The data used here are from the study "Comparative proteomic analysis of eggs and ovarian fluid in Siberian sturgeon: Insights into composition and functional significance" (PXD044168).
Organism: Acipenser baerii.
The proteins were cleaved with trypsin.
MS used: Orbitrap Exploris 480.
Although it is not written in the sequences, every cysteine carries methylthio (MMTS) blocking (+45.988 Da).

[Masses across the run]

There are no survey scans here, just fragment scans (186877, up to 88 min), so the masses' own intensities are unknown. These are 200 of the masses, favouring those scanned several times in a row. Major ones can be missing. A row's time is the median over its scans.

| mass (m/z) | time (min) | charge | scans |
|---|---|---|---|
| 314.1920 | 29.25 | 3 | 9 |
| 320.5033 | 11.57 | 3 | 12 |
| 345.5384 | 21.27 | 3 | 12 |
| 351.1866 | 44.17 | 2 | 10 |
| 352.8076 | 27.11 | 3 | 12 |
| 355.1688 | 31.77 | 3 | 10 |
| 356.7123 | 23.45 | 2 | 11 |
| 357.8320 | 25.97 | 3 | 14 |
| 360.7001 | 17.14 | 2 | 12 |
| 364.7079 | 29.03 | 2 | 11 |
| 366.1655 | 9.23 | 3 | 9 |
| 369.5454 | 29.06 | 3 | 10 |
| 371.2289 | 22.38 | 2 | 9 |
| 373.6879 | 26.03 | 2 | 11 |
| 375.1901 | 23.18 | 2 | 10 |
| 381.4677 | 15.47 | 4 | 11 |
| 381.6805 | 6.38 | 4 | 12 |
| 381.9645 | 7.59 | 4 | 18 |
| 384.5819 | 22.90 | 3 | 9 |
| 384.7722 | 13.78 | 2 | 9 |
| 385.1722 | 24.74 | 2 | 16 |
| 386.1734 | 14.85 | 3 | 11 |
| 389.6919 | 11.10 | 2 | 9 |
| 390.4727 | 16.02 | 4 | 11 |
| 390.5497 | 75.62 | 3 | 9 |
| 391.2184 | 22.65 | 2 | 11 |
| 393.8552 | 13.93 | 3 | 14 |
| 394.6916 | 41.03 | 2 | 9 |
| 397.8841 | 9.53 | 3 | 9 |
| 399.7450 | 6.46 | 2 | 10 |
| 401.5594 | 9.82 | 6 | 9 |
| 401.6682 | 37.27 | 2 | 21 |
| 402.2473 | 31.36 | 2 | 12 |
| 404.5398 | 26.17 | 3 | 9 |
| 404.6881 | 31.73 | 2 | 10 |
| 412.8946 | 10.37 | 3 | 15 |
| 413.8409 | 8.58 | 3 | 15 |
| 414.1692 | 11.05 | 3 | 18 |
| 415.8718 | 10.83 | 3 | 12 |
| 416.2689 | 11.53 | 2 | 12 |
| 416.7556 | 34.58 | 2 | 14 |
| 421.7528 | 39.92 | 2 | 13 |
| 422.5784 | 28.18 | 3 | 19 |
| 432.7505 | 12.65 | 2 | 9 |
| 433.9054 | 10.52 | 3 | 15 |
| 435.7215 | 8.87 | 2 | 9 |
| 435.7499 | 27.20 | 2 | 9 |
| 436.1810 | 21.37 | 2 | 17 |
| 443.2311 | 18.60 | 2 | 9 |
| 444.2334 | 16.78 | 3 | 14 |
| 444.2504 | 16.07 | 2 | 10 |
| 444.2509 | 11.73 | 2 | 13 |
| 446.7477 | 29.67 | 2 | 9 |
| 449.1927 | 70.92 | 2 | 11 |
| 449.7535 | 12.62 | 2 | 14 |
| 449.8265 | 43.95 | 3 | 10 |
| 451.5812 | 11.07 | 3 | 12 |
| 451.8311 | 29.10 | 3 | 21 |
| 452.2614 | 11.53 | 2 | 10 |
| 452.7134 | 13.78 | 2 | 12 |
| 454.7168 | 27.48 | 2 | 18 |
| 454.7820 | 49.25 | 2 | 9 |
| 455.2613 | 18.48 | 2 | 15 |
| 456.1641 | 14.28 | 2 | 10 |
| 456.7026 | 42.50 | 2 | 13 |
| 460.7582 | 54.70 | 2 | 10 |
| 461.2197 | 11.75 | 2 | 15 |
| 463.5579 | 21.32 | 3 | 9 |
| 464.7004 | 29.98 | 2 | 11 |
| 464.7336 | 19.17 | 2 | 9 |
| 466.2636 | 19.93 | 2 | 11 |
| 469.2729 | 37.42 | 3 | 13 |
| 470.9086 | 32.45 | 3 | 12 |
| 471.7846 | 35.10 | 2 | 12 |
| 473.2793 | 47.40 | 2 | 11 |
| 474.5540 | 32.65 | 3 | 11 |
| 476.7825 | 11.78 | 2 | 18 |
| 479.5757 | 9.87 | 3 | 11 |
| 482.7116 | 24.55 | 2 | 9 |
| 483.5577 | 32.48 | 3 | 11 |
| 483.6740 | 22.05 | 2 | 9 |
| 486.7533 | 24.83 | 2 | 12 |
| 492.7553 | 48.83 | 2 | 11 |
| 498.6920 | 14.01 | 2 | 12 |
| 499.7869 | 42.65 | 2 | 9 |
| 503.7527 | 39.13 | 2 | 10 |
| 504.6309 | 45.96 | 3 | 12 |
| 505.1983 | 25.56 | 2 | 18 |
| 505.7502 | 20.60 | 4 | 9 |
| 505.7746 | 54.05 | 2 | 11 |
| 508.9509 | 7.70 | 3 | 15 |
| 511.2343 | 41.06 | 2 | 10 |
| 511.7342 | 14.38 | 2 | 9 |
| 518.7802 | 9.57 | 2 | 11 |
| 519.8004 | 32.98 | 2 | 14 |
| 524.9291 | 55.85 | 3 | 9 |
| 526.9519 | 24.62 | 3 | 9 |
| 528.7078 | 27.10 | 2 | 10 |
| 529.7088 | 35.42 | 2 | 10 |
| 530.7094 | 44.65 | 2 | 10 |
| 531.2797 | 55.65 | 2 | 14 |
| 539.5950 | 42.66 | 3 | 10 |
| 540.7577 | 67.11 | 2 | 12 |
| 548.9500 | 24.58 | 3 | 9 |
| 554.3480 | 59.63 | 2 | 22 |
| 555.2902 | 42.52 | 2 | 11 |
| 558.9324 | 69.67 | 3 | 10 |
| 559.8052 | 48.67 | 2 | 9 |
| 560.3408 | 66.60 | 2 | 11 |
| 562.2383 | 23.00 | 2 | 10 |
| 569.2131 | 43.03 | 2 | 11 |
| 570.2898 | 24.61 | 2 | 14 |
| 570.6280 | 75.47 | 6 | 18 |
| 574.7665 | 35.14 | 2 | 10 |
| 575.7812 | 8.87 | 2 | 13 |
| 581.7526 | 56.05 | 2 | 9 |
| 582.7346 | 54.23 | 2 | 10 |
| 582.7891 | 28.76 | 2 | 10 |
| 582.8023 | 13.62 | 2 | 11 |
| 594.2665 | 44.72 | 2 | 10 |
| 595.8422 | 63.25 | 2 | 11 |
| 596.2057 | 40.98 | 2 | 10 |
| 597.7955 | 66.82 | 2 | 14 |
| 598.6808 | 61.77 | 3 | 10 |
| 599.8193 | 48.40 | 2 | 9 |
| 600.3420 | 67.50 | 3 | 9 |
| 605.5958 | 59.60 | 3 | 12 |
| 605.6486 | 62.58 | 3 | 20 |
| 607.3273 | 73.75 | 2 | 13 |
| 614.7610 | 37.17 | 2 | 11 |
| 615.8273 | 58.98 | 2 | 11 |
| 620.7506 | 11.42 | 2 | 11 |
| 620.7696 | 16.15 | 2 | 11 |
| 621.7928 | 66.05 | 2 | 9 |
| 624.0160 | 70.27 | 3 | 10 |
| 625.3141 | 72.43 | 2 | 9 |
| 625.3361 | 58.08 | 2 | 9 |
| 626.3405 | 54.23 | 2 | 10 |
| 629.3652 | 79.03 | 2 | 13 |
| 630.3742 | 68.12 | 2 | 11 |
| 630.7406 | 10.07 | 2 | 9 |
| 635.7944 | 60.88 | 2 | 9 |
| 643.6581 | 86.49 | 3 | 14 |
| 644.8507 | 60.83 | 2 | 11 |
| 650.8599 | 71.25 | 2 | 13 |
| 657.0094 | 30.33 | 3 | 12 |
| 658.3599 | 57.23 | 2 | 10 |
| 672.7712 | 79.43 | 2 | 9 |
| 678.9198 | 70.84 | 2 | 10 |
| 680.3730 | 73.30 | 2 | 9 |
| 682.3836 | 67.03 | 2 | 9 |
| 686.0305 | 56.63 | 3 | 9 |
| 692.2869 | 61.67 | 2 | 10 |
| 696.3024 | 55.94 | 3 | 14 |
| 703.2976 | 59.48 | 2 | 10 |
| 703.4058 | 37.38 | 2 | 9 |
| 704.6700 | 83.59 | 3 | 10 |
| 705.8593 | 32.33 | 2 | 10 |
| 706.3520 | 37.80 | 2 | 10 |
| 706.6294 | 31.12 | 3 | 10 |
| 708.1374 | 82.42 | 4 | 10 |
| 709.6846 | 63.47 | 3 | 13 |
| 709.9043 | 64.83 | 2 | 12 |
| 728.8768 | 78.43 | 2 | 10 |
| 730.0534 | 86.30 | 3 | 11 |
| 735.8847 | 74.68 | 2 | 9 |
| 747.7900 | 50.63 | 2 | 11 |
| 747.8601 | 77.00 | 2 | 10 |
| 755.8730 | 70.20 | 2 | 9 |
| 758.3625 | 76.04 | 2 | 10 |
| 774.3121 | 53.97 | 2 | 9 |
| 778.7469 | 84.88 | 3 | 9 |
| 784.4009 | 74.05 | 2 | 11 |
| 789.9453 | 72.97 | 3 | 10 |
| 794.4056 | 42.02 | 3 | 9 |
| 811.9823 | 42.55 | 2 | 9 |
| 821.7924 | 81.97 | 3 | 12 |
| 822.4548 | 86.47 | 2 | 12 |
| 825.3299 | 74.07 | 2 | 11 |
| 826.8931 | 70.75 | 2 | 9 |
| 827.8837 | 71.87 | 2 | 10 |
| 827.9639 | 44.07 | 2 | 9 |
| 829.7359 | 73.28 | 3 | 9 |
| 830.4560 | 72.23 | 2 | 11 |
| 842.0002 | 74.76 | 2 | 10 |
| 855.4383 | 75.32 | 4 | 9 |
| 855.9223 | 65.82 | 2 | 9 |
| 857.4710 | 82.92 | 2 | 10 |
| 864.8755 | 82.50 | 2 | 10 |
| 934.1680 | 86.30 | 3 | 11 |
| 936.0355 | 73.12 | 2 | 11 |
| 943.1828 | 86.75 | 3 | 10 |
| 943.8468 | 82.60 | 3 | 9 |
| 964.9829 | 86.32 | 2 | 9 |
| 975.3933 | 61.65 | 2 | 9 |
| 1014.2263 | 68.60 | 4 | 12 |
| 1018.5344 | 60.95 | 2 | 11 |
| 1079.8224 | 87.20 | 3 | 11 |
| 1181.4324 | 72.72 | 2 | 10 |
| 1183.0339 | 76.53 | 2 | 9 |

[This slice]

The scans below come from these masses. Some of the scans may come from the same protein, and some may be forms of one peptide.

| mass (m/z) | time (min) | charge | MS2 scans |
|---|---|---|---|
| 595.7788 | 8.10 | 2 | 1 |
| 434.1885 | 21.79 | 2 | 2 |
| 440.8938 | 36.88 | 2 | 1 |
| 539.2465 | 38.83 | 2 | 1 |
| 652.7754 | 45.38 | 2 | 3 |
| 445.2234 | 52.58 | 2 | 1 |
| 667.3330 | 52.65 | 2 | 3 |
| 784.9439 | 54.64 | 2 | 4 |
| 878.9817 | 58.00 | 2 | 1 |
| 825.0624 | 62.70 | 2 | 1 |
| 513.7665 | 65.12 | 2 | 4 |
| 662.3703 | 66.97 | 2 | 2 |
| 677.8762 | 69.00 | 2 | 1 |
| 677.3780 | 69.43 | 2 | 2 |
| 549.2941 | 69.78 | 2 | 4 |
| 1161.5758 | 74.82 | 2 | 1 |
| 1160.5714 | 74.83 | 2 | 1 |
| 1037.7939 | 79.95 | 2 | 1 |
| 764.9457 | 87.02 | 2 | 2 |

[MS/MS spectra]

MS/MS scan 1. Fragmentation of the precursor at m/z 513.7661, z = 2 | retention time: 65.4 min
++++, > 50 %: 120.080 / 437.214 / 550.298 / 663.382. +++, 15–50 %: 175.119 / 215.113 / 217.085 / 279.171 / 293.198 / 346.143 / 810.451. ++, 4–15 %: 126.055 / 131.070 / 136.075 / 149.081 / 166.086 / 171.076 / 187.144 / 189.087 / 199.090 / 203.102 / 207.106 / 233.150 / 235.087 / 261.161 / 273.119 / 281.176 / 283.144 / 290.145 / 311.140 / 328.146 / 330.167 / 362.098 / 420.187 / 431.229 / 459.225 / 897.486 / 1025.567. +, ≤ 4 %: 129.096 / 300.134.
Match: ESFLLFDR
Est. probability: 0.99
Source protein: Myosin light polypeptide 6 isoform X1 (MYL6, A0AAD8FT23, Acipenser oxyrinchus)
Annotation: 550.298 -> y4+; 120.080 -> imm(F); 437.214 -> y3+; 663.382 -> y5+; 175.119 -> y1+; 810.451 -> y6+; 217.085 -> b2+; 346.143 -> b3-H2O+; 189.087 -> a2+; 290.145 -> y2+; 897.486 -> y7+; 273.119 -> y2-NH3+; 420.187 -> y3-NH3+; 261.161 -> int. FL; 459.225 -> b4-H2O+

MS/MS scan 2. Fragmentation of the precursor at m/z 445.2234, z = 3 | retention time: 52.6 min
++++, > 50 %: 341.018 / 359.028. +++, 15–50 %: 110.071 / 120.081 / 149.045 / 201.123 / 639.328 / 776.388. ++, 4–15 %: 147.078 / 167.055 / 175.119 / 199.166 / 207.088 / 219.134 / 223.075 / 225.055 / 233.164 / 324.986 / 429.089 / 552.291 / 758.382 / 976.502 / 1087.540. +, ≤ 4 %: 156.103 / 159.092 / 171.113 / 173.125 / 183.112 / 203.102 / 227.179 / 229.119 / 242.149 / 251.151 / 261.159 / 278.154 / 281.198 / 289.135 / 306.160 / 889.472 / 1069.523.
Match: DLESLHSFVMR
Est. probability: 0.99
Source protein: Thioredoxin domain-containing protein 5 (TXNDC5, A0AAD8GDR2, Acipenser oxyrinchus)
Annotation: 201.123 -> a2+; 776.388 -> y6+; 639.328 -> y5+; 120.081 -> imm(F); 110.071 -> imm(H); 1087.540 -> y9-H2O+; 552.291 -> y4+; 758.382 -> y6-H2O+; 976.502 -> y8+; 175.119 -> y1+; 229.119 -> b2+; 306.160 -> y2+; 289.135 -> y2-NH3+; 889.472 -> y7+

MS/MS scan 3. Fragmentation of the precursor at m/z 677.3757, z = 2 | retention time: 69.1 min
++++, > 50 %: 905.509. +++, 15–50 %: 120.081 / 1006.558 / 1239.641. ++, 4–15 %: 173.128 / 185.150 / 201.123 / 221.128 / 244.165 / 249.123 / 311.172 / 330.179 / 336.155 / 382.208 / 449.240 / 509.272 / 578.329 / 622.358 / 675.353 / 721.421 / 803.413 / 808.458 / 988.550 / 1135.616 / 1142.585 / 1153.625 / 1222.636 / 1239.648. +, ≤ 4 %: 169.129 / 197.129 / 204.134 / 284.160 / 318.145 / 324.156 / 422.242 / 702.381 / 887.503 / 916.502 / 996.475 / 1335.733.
Match: LSFTPSVISAFGK
Est. probability: 0.99
Source protein: ATP synthase peripheral stalk subunit OSCP, mitochondrial (EOD39_5143, A0A444UFB2, Acipenser ruthenus)
Annotation: 905.509 -> y9+; 120.081 -> imm(F); 1006.558 -> y10+; 330.179 -> b3-H2O+; 509.272 -> y5+; 1153.625 -> y11+; 201.123 -> b2+; 622.358 -> y6+; 808.458 -> y8+; 249.123 -> int. FT; 173.128 -> a2+; 221.128 -> int. FT-CO; 449.240 -> b4+; 1135.616 -> y11-H2O+; 721.421 -> y7+; 1222.636 -> y12-H2O+; 988.550 -> y10-H2O+; 336.155 -> int. SFT; 887.503 -> y9-H2O+; 422.242 -> y4+; 284.160 -> int. PSV; 204.134 -> y2+; 318.145 -> int. SFT-H2O

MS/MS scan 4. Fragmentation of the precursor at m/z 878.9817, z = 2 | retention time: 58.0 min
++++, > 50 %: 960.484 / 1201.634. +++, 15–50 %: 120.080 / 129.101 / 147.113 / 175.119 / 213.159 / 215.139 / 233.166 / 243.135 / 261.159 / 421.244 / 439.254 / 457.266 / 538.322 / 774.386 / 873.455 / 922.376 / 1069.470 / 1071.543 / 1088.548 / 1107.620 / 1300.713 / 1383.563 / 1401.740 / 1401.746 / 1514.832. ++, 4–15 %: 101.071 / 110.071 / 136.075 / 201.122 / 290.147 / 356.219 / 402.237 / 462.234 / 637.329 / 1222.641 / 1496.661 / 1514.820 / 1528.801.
Match: EILTVLQSVHQASGFK
Est. probability: 0.99
Source protein: Translin (EOD39_12922, A0A662YRV4, Acipenser ruthenus)
Annotation: 1201.634 -> y11+; 960.484 -> y9+; 215.139 -> a2+; 1088.548 -> y10+; 439.254 -> b4-H2O+; 774.386 -> y7+; 243.135 -> b2+; 1401.746 -> y13+; 1300.713 -> y12+; 120.080 -> imm(F); 538.322 -> b5-H2O+; 129.101 -> y1-H2O+; 1514.832 -> y14+; 213.159 -> int. VL; 873.455 -> y8+; 457.266 -> b4+; 147.113 -> y1+; 110.071 -> imm(H); 637.329 -> y6+; 101.071 -> imm(Q); 201.122 -> int. TV; 356.219 -> b3+

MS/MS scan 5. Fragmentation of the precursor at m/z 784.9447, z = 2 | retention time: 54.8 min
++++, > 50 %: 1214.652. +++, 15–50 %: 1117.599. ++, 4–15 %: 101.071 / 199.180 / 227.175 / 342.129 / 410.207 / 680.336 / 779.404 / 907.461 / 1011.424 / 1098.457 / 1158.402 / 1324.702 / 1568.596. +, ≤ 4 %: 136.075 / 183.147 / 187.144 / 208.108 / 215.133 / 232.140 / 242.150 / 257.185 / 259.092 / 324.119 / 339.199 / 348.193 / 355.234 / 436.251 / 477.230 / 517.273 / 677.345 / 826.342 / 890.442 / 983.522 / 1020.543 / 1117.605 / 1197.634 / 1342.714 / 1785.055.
Match: LIQPPIQVYGVEGR
Est. probability: 0.99
Source protein: ATP synthase peripheral stalk subunit OSCP, mitochondrial (EOD39_5143, A0A444UFB2, Acipenser ruthenus)
Annotation: 1214.652 -> y11+; 1117.599 -> y10+; 101.071 -> imm(Q); 1324.702 -> y12-H2O+; 199.180 -> a2+; 907.461 -> y8+; 680.336 -> y6+; 779.404 -> y7+; 227.175 -> b2+; 242.150 -> int. IQ; 517.273 -> y5+; 232.140 -> y2+; 355.234 -> b3+; 1342.714 -> y12+; 1020.543 -> y9+; 1197.634 -> y11-NH3+; 136.075 -> imm(Y); 890.442 -> y8-NH3+

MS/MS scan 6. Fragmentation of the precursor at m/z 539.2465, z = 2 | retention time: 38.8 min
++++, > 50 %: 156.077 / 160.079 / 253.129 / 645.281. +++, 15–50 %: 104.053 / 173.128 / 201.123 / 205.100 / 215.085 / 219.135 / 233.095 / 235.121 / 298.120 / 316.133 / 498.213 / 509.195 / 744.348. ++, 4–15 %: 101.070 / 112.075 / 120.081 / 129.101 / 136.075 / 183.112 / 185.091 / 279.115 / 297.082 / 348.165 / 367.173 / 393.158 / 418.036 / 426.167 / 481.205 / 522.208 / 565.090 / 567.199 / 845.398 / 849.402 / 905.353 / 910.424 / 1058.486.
Match: MTTVFMNPH
Est. probability: 0.99
Source protein: ATP synthase peripheral stalk subunit OSCP, mitochondrial (EOD39_5143, A0A444UFB2, Acipenser ruthenus)
Annotation: 253.129 -> y2+; 645.281 -> y5+; 156.077 -> y1+; 104.053 -> imm(M); 205.100 -> a2+; 235.121 -> y2-H2O+; 173.128 -> int. TV-CO; 316.133 -> b3-H2O+; 215.085 -> b2-H2O+; 201.123 -> int. TV; 498.213 -> y4+; 744.348 -> y6+; 233.095 -> b2+; 120.081 -> imm(F); 367.173 -> y3+; 845.398 -> y7+; 183.112 -> int. TV-H2O; 393.158 -> int. FMN; 279.115 -> int. FM

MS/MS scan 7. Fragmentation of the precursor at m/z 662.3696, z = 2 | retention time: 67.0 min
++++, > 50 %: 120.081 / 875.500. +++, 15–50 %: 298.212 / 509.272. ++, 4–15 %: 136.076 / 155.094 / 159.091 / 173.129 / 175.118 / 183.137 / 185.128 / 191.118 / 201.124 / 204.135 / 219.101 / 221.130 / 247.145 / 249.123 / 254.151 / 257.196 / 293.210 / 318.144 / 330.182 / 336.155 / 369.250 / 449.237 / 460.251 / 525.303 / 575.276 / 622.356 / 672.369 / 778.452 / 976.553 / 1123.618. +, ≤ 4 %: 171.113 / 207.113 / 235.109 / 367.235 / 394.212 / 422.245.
Match: LSFTPGVISAFGK
Est. probability: 0.99
Source protein: a variant or close relative of ATP synthase peripheral stalk subunit OSCP, mitochondrial (EOD39_5143, A0A444UFB2, Acipenser ruthenus)
Annotation: 875.500 -> y9+; 120.081 -> imm(F); 509.272 -> y5+; 330.182 -> b3-H2O+; 622.356 -> y6+; 976.553 -> y10+; 778.452 -> y8+; 201.124 -> b2+; 173.129 -> a2+; 249.123 -> int. FT; 1123.618 -> y11+; 254.151 -> int. PGV; 221.130 -> int. FT-CO; 204.135 -> y2+; 336.155 -> int. SFT; 525.303 -> int. PGVISA; 318.144 -> int. SFT-H2O; 449.237 -> b4+; 235.109 -> int. SF; 422.245 -> y4+; 367.235 -> int. PGVI; 207.113 -> int. SF-CO

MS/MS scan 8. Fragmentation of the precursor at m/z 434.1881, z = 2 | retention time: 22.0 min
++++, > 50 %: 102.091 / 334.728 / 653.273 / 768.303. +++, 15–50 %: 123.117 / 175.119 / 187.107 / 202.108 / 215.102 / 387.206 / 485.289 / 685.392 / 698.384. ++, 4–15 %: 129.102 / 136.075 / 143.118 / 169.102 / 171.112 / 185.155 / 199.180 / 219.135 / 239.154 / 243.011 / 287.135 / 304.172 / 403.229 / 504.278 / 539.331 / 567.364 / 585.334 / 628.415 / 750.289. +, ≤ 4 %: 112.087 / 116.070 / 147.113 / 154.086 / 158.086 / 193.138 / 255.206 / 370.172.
Match: VDCTVER
Est. probability: 0.98
Source protein: Thioredoxin domain-containing protein 5 (TXNDC5, A0AAD8GDR2, Acipenser oxyrinchus)
Annotation: 768.303 -> y6+; 653.273 -> y5+; 175.119 -> y1+; 187.107 -> a2+; 215.102 -> b2+; 504.278 -> y4+; 403.229 -> y3+; 750.289 -> y6-H2O+; 287.135 -> y2-NH3+; 112.087 -> imm(R-NH3)

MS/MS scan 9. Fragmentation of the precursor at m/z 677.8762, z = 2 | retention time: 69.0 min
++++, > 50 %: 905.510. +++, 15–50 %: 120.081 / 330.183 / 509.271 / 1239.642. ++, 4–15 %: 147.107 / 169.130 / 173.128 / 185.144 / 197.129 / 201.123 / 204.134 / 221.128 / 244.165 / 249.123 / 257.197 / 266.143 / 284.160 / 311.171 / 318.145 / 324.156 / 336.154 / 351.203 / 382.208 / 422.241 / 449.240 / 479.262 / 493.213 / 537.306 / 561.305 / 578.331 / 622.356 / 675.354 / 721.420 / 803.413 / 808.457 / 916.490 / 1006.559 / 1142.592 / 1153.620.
Match: LSFTPSVISAFGK via the M+1 peak
Est. probability: 0.99
Source protein: ATP synthase peripheral stalk subunit OSCP, mitochondrial (EOD39_5143, A0A444UFB2, Acipenser ruthenus)
Annotation: 905.510 -> y9+; 120.081 -> imm(F); 330.183 -> b3-H2O+; 509.271 -> y5+; 1006.559 -> y10+; 808.457 -> y8+; 622.356 -> y6+; 201.123 -> b2+; 173.128 -> a2+; 1153.620 -> y11+; 221.128 -> int. FT-CO; 249.123 -> int. FT; 351.203 -> y3+; 721.420 -> y7+; 284.160 -> int. PSV; 336.154 -> int. SFT; 422.241 -> y4+; 449.240 -> b4+; 204.134 -> y2+; 318.145 -> int. SFT-H2O

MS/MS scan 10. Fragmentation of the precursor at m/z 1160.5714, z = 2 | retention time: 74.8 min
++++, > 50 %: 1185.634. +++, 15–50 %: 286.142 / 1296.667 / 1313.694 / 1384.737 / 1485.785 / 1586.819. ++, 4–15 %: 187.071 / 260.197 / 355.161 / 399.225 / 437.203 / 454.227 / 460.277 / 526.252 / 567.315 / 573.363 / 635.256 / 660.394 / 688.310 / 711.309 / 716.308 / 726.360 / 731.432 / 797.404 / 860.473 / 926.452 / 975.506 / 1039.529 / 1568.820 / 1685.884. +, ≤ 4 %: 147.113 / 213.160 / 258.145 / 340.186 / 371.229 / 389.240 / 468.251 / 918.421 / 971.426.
Match: GEVLCSVTTAQPLDEASLAELK
Est. probability: 0.99
Source protein: ATP synthase peripheral stalk subunit OSCP, mitochondrial (EOD39_5143, A0A444UFB2, Acipenser ruthenus)
Annotation: 1185.634 -> y11+; 1586.819 -> y15+; 286.142 -> b3+; 1384.737 -> y13+; 1485.785 -> y14+; 1296.667 -> y12-NH3+; 1313.694 -> y12+; 860.473 -> y8+; 660.394 -> y6+; 454.227 -> int. QPLD; 731.432 -> y7+; 975.506 -> y9+; 399.225 -> b4+; 1685.884 -> y16+; 460.277 -> y4+; 187.071 -> b2+; 573.363 -> y5+; 716.308 -> b7-H2O+; 635.256 -> b6+; 1568.820 -> y15-H2O+; 526.252 -> int. PLDEA; 260.197 -> y2+; 371.229 -> y3-H2O+; 918.421 -> b9-H2O+; 258.145 -> a3+; 389.240 -> y3+; 213.160 -> int. VL; 147.113 -> y1+

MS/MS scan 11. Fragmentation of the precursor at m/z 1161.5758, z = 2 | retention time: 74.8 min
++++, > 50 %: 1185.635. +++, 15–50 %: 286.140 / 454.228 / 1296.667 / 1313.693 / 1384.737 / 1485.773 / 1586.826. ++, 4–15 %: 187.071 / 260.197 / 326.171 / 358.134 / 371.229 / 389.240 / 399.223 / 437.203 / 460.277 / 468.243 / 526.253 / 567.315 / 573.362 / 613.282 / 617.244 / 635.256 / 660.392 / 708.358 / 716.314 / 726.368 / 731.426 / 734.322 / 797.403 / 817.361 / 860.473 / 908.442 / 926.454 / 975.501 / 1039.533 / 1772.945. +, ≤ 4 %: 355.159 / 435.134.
Match: GEVLCSVTTAQPLDEASLAELK via the M+2 peak
Est. probability: 0.99
Source protein: ATP synthase peripheral stalk subunit OSCP, mitochondrial (EOD39_5143, A0A444UFB2, Acipenser ruthenus)
Annotation: 1185.635 -> y11+; 1586.826 -> y15+; 1296.667 -> y12-NH3+; 286.140 -> b3+; 1485.773 -> y14+; 1384.737 -> y13+; 1313.693 -> y12+; 454.228 -> int. QPLD; 660.392 -> y6+; 860.473 -> y8+; 460.277 -> y4+; 731.426 -> y7+; 187.071 -> b2+; 399.223 -> b4+; 1772.945 -> y17+; 975.501 -> y9+; 716.314 -> b7-H2O+; 260.197 -> y2+; 526.253 -> int. PLDEA; 635.256 -> b6+; 371.229 -> y3-H2O+; 617.244 -> b6-H2O+; 817.361 -> b8-H2O+; 613.282 -> int. PLDEAS; 573.362 -> y5+; 734.322 -> b7+; 389.240 -> y3+; 326.171 -> int. PLD

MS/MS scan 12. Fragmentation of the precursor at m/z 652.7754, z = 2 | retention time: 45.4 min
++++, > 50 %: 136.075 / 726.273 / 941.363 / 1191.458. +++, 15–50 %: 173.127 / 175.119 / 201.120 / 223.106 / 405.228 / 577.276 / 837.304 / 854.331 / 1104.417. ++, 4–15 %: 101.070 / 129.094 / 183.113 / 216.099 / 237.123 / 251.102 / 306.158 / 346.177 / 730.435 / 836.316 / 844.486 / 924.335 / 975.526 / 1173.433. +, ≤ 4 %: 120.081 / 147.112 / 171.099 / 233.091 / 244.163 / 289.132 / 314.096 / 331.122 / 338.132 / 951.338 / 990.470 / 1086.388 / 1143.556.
Match: ISYSQCGDVMR
Est. probability: 0.99
Source protein: Myosin light polypeptide 6 isoform X1 (MYL6, A0AAD8FT23, Acipenser oxyrinchus)
Annotation: 136.075 -> imm(Y); 941.363 -> y8+; 1191.458 -> y10+; 726.273 -> y6+; 1104.417 -> y9+; 854.331 -> y7+; 173.127 -> a2+; 223.106 -> int. SY-CO; 577.276 -> y5+; 201.120 -> b2+; 405.228 -> y3+; 175.119 -> y1+; 837.304 -> y7-NH3+; 251.102 -> int. SY; 101.070 -> imm(Q); 346.177 -> b3-H2O+; 924.335 -> y8-NH3+; 216.099 -> int. SQ; 306.158 -> y2+; 836.316 -> y7-H2O+; 183.113 -> b2-H2O+; 338.132 -> int. SYS; 289.132 -> y2-NH3+; 233.091 -> int. SY-H2O

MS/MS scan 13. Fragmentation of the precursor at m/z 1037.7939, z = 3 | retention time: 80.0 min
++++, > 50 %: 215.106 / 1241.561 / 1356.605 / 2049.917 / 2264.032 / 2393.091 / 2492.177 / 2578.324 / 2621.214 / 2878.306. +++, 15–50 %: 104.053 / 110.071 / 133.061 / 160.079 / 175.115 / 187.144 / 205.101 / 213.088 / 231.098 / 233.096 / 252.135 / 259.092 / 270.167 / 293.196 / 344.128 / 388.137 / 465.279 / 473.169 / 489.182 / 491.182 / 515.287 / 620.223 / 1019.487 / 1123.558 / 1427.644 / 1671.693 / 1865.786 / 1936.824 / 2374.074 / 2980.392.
Match: MTEEEVETLLAGHEDAN[Deamidated]GCINYEELVR
Est. probability: 0.90
Source protein: Myosin light polypeptide 6 isoform X1 (MYL6, A0AAD8FT23, Acipenser oxyrinchus)
Annotation: 2393.091 -> y21+; 2492.177 -> y22+; 1241.561 -> y10+; 2621.214 -> y23+; 1356.605 -> y11+; 2264.032 -> y20+; 2049.917 -> y18+; 1936.824 -> y17+; 1427.644 -> y12+; 205.101 -> a2+; 1671.693 -> y14+; 233.096 -> b2+; 1865.786 -> y16+; 104.053 -> imm(M); 344.128 -> b3-H2O+; 231.098 -> int. TE; 259.092 -> int. EE; 110.071 -> imm(H); 489.182 -> int. TEEE; 213.088 -> int. TE-H2O; 620.223 -> b5+; 473.169 -> b4-H2O+; 388.137 -> int. EEE; 491.182 -> b4+

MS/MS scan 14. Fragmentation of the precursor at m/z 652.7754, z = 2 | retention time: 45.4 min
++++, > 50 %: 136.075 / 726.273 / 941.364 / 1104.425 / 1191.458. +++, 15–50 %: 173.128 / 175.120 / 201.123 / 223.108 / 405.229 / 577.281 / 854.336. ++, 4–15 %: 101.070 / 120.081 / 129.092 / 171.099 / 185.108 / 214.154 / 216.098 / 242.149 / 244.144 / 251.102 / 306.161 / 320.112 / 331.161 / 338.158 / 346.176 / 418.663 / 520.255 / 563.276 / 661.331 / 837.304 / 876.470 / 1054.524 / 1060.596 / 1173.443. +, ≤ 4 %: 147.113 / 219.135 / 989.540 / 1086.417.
The same precursor as scan 12 and at about the same time. Recurring here: that scan's y2+, y3+, y5+, y6+, y7+, y8+, y9+ and y10+.
Match: ISYSQCGDVMR
Est. probability: 0.99
Source protein: Myosin light polypeptide 6 isoform X1 (MYL6, A0AAD8FT23, Acipenser oxyrinchus)
Annotation: 941.364 -> y8+; 136.075 -> imm(Y); 1191.458 -> y10+; 726.273 -> y6+; 1104.425 -> y9+; 854.336 -> y7+; 577.281 -> y5+; 405.229 -> y3+; 223.108 -> int. SY-CO; 175.120 -> y1+; 173.128 -> a2+; 201.123 -> b2+; 837.304 -> y7-NH3+; 251.102 -> int. SY; 101.070 -> imm(Q); 1173.443 -> y10-H2O+; 346.176 -> b3-H2O+; 418.663 -> y7-H2O++; 216.098 -> int. SQ; 306.161 -> y2+; 520.255 -> y4+; 1086.417 -> y9-H2O+

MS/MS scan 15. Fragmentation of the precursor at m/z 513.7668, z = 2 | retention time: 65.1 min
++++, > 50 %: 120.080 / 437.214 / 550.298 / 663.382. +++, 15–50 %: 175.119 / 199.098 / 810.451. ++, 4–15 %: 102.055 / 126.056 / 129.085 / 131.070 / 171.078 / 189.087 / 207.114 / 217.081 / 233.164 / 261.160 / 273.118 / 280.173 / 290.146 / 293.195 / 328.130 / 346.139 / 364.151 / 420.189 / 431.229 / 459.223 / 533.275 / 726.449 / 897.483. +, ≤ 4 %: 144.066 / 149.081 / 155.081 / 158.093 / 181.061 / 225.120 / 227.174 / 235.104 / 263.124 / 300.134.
Same precursor as scan 1 and at about the same time. Shared peaks include scan 1's b2+, y1+, y2+, y3+, y4+, y5+, y6+ and y7+.
Match: ESFLLFDR
Est. probability: 0.99
Source protein: Myosin light polypeptide 6 isoform X1 (MYL6, A0AAD8FT23, Acipenser oxyrinchus)
Annotation: 550.298 -> y4+; 120.080 -> imm(F); 437.214 -> y3+; 663.382 -> y5+; 175.119 -> y1+; 810.451 -> y6+; 346.139 -> b3-H2O+; 233.164 -> int. FL-CO; 217.081 -> b2+; 189.087 -> a2+; 290.146 -> y2+; 897.483 -> y7+; 102.055 -> a1+; 273.118 -> y2-NH3+; 364.151 -> b3+; 420.189 -> y3-NH3+; 261.160 -> int. FL; 459.223 -> b4-H2O+; 533.275 -> y4-NH3+; 227.174 -> int. LL; 158.093 -> y1-NH3+

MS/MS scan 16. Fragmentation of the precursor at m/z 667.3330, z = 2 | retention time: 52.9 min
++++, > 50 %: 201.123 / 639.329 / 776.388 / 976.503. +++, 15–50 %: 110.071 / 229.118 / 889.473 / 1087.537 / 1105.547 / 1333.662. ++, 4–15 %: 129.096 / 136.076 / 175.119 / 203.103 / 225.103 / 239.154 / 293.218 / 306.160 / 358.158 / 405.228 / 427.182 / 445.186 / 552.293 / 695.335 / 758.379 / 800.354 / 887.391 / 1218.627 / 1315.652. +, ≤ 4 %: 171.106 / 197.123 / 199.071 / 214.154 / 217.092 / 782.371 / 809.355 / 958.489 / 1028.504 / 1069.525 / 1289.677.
The same neutral mass as scan 2, at another charge and at about the same time. The peaks in common include scan 2's b2+, y1+, y2+, y4+, y5+, y6+, y7+ and y8+.
Match: DLESLHSFVMR
Est. probability: 0.99
Source protein: Thioredoxin domain-containing protein 5 (TXNDC5, A0AAD8GDR2, Acipenser oxyrinchus)
Annotation: 776.388 -> y6+; 201.123 -> a2+; 639.329 -> y5+; 976.503 -> y8+; 1333.662 -> precursor+; 1105.547 -> y9+; 229.118 -> b2+; 889.473 -> y7+; 110.071 -> imm(H); 1087.537 -> y9-H2O+; 552.293 -> y4+; 358.158 -> b3+; 175.119 -> y1+; 427.182 -> b4-H2O+; 1218.627 -> y10+; 758.379 -> y6-H2O+; 306.160 -> y2+; 695.335 -> b6+; 405.228 -> y3+; 1028.504 -> b9+; 782.371 -> b7+; 958.489 -> y8-H2O+

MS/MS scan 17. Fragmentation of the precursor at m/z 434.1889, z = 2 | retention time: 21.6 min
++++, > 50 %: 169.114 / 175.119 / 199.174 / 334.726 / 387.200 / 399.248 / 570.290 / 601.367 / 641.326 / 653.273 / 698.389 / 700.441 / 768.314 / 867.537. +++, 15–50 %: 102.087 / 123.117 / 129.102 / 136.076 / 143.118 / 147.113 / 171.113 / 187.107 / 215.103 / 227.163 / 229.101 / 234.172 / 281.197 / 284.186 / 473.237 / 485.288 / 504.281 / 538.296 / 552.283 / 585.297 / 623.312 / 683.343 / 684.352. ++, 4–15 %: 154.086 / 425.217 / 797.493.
The same precursor as scan 8 and at about the same time. Recurring here: scan 8's b2+, y1+, y4+ and y5+.
Match: VDCTVER
Est. probability: 0.99
Source protein: Thioredoxin domain-containing protein 5 (TXNDC5, A0AAD8GDR2, Acipenser oxyrinchus)
Annotation: 653.273 -> y5+; 175.119 -> y1+; 187.107 -> a2+; 215.103 -> b2+; 504.281 -> y4+

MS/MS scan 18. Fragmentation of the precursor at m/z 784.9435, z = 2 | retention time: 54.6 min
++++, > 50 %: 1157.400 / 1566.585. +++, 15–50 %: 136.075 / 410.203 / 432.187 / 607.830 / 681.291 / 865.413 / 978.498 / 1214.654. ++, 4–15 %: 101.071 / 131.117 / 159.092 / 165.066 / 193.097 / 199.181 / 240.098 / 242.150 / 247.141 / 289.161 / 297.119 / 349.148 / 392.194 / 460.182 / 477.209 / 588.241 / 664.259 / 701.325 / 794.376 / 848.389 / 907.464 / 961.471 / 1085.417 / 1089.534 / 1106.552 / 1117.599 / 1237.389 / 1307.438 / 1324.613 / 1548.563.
Same precursor as scan 5 and at about the same time. The peaks in common include that scan's y8+, y10+ and y11+.
Match: LIQPPIQVYGVEGR
Est. probability: 0.60
Competing matches: something unlisted, 0.40
Source protein: ATP synthase peripheral stalk subunit OSCP, mitochondrial (EOD39_5143, A0A444UFB2, Acipenser ruthenus), if the peptide is right
Annotation: 607.830 -> y11++; 1214.654 -> y11+; 136.075 -> imm(Y); 1117.599 -> y10+; 101.071 -> imm(Q); 907.464 -> y8+; 199.181 -> a2+

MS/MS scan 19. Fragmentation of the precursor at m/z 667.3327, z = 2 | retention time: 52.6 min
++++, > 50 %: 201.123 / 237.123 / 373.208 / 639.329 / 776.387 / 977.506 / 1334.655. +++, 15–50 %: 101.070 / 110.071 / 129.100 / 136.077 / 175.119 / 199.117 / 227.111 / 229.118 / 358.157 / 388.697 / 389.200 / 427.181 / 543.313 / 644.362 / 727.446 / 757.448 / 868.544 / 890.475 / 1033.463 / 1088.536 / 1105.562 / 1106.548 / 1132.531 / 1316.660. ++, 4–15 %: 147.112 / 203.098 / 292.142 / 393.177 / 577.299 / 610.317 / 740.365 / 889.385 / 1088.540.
Same precursor as scan 16 and at about the same time. Shared peaks include that scan's b2+, b3+, y1+, y5+ and y6+.
Match: DLESLHSFVMR
Est. probability: 0.99
Source protein: Thioredoxin domain-containing protein 5 (TXNDC5, A0AAD8GDR2, Acipenser oxyrinchus)
Annotation: 776.387 -> y6+; 201.123 -> a2+; 639.329 -> y5+; 229.118 -> b2+; 110.071 -> imm(H); 175.119 -> y1+; 358.157 -> b3+; 388.697 -> y6++; 427.181 -> b4-H2O+

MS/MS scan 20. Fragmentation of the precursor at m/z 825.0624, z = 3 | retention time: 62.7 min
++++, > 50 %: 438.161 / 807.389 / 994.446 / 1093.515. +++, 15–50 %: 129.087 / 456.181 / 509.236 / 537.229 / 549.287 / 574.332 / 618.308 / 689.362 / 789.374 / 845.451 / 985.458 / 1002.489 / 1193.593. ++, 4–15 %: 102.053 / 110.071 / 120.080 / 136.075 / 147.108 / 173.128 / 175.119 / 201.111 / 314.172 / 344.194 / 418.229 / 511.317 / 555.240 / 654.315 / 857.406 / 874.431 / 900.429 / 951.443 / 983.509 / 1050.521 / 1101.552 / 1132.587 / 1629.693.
Match: VALEAAEDTLDNEVQQQAEEAAK via the M+1 peak
Est. probability: 0.90
Source protein: Thioredoxin domain-containing protein 5 (TXNDC5, A0AAD8GDR2, Acipenser oxyrinchus)
Annotation: 1002.489 -> y9+; 618.308 -> y6+; 985.458 -> y9-NH3+; 874.431 -> y8+; 1101.552 -> y10+; 102.053 -> imm(E); 900.429 -> b9+; 857.406 -> y8-NH3+; 418.229 -> y4+

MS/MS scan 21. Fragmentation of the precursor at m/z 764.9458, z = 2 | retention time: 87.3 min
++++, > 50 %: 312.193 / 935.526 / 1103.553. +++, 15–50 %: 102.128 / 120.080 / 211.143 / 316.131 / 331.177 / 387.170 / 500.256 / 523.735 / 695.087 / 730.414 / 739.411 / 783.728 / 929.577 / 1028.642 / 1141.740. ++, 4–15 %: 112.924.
Match: unassigned

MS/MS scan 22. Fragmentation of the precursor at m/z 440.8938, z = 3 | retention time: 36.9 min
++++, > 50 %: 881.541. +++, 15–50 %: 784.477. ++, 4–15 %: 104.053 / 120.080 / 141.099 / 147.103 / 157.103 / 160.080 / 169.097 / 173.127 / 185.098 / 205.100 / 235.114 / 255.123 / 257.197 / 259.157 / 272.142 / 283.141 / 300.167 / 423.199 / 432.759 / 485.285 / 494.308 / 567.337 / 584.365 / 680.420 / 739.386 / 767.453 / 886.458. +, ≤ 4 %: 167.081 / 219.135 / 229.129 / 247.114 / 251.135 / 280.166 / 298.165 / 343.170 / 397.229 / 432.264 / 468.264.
Match: MTTVFMNPHIK via the M+2 peak
Est. probability: 0.50
Competing matches: something unlisted, 0.50
Source protein: ATP synthase peripheral stalk subunit OSCP, mitochondrial (EOD39_5143, A0A444UFB2, Acipenser ruthenus), if the peptide is right
Annotation: 104.053 -> imm(M); 886.458 -> y7+; 494.308 -> y4+; 120.080 -> imm(F); 739.386 -> y6+; 205.100 -> a2+

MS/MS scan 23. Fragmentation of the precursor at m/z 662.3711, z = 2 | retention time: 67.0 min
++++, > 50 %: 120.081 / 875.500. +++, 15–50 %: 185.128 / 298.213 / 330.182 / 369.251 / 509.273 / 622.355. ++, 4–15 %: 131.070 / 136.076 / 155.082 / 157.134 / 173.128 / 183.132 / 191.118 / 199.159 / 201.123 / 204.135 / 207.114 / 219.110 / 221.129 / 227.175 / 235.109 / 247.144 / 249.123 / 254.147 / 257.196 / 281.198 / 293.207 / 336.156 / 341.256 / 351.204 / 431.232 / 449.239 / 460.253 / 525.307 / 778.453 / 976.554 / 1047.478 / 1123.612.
The same precursor as scan 7 and at about the same time. Shared peaks include that scan's b4+, y2+, y5+, y6+, y8+, y9+, y10+ and y11+.
Match: LSFTPGVISAFGK
Est. probability: 0.99
Source protein: a variant or close relative of ATP synthase peripheral stalk subunit OSCP, mitochondrial (EOD39_5143, A0A444UFB2, Acipenser ruthenus)
Annotation: 875.500 -> y9+; 120.081 -> imm(F); 330.182 -> b3-H2O+; 622.355 -> y6+; 509.273 -> y5+; 778.453 -> y8+; 201.123 -> b2+; 976.554 -> y10+; 249.123 -> int. FT; 173.128 -> a2+; 221.129 -> int. FT-CO; 204.135 -> y2+; 1123.612 -> y11+; 351.204 -> y3+; 525.307 -> int. PGVISA; 336.156 -> int. SFT; 235.109 -> int. SF; 155.082 -> int. PG; 431.232 -> b4-H2O+; 449.239 -> b4+; 207.114 -> int. SF-CO

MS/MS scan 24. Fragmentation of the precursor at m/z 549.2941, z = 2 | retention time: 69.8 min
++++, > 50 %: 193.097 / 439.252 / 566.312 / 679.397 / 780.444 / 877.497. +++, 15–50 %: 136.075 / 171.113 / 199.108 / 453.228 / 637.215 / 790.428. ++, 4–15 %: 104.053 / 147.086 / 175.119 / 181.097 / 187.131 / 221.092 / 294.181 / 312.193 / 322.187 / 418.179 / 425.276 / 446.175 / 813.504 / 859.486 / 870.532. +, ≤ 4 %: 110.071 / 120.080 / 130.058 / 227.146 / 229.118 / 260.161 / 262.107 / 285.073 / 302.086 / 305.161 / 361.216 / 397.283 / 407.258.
Match: GYPTLLMFR
Est. probability: 0.99
Source protein: Thioredoxin domain-containing protein 5 (TXNDC5, A0AAD8GDR2, Acipenser oxyrinchus)
Annotation: 877.497 -> y7+; 780.444 -> y6+; 679.397 -> y5+; 193.097 -> a2+; 439.252 -> y7++; 566.312 -> y4+; 136.075 -> imm(Y); 199.108 -> int. PT; 453.228 -> y3+; 171.113 -> int. PT-CO; 859.486 -> y7-H2O+; 181.097 -> int. PT-H2O; 294.181 -> int. PTL-H2O; 175.119 -> y1+; 312.193 -> int. PTL; 221.092 -> b2+; 322.187 -> y2+; 425.276 -> int. PTLL; 104.053 -> imm(M); 305.161 -> y2-NH3+; 120.080 -> imm(F)

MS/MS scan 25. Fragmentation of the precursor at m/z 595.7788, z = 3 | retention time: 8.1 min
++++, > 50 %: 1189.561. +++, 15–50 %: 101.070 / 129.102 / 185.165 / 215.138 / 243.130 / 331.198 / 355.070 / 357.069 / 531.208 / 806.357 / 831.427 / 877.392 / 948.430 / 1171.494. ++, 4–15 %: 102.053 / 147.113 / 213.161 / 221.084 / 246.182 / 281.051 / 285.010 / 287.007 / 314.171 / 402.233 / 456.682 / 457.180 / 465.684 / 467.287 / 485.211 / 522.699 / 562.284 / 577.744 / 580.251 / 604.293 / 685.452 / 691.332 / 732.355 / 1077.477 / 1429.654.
Match: unassigned

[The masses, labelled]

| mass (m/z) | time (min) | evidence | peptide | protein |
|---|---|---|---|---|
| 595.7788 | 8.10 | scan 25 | unknown | - |
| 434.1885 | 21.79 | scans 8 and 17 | VDCTVER | TXNDC5 |
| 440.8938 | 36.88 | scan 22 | MTTVFMNPHIK via the M+2 peak (uncertain) | ATP synthase peripheral stalk subunit OSCP, mitochondrial (A0A444UFB2), if the peptide is right |
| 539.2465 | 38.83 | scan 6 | MTTVFMNPH | ATP synthase peripheral stalk subunit OSCP, mitochondrial (A0A444UFB2) |
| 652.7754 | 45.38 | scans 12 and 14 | ISYSQCGDVMR | MYL6 |
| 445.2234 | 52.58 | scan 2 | DLESLHSFVMR | TXNDC5 |
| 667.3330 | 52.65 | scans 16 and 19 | DLESLHSFVMR | TXNDC5 |
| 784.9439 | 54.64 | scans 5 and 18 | LIQPPIQVYGVEGR | ATP synthase peripheral stalk subunit OSCP, mitochondrial (A0A444UFB2) |
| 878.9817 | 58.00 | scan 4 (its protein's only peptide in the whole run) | EILTVLQSVHQASGFK | Translin (A0A662YRV4) (rests on one peptide) |
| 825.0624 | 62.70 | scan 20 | VALEAAEDTLDNEVQQQAEEAAK via the M+1 peak | TXNDC5 |
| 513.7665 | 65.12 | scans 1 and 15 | ESFLLFDR | MYL6 |
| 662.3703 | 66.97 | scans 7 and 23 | LSFTPGVISAFGK | a variant or close relative of ATP synthase peripheral stalk subunit OSCP, mitochondrial (A0A444UFB2) |
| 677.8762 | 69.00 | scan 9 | LSFTPSVISAFGK via the M+1 peak | ATP synthase peripheral stalk subunit OSCP, mitochondrial (A0A444UFB2) |
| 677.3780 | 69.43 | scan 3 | LSFTPSVISAFGK | ATP synthase peripheral stalk subunit OSCP, mitochondrial (A0A444UFB2) |
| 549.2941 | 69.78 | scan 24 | GYPTLLMFR | TXNDC5 |
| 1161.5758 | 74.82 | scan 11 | GEVLCSVTTAQPLDEASLAELK via the M+2 peak | ATP synthase peripheral stalk subunit OSCP, mitochondrial (A0A444UFB2) |
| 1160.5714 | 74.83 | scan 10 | GEVLCSVTTAQPLDEASLAELK | ATP synthase peripheral stalk subunit OSCP, mitochondrial (A0A444UFB2) |
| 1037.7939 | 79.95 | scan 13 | MTEEEVETLLAGHEDAN[Deamidated]GCINYEELVR | MYL6 |
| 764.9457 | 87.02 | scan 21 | unknown | - |

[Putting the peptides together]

- Scans 1, 12, 13, 14 and 15: 3 peptides of Myosin light polypeptide 6 isoform X1 (MYL6, A0AAD8FT23, Acipenser oxyrinchus). These scans cover residues 67-74, 80-90 and 173-199 of its 204 residues.
- Scans 2, 8, 16, 17, 19, 20 and 24: 4 peptides of Thioredoxin domain-containing protein 5 (TXNDC5, A0AAD8GDR2, Acipenser oxyrinchus). These scans cover residues 271-293, 358-364, 374-382 and 395-405 of its 411 residues.
- Scans 3, 5, 6, 7, 9, 10, 11 and 23: 5 peptides of ATP synthase peripheral stalk subunit OSCP, mitochondrial (EOD39_5143, A0A444UFB2, Acipenser ruthenus) or of its close relatives. Scans 18 and 22 may belong here too.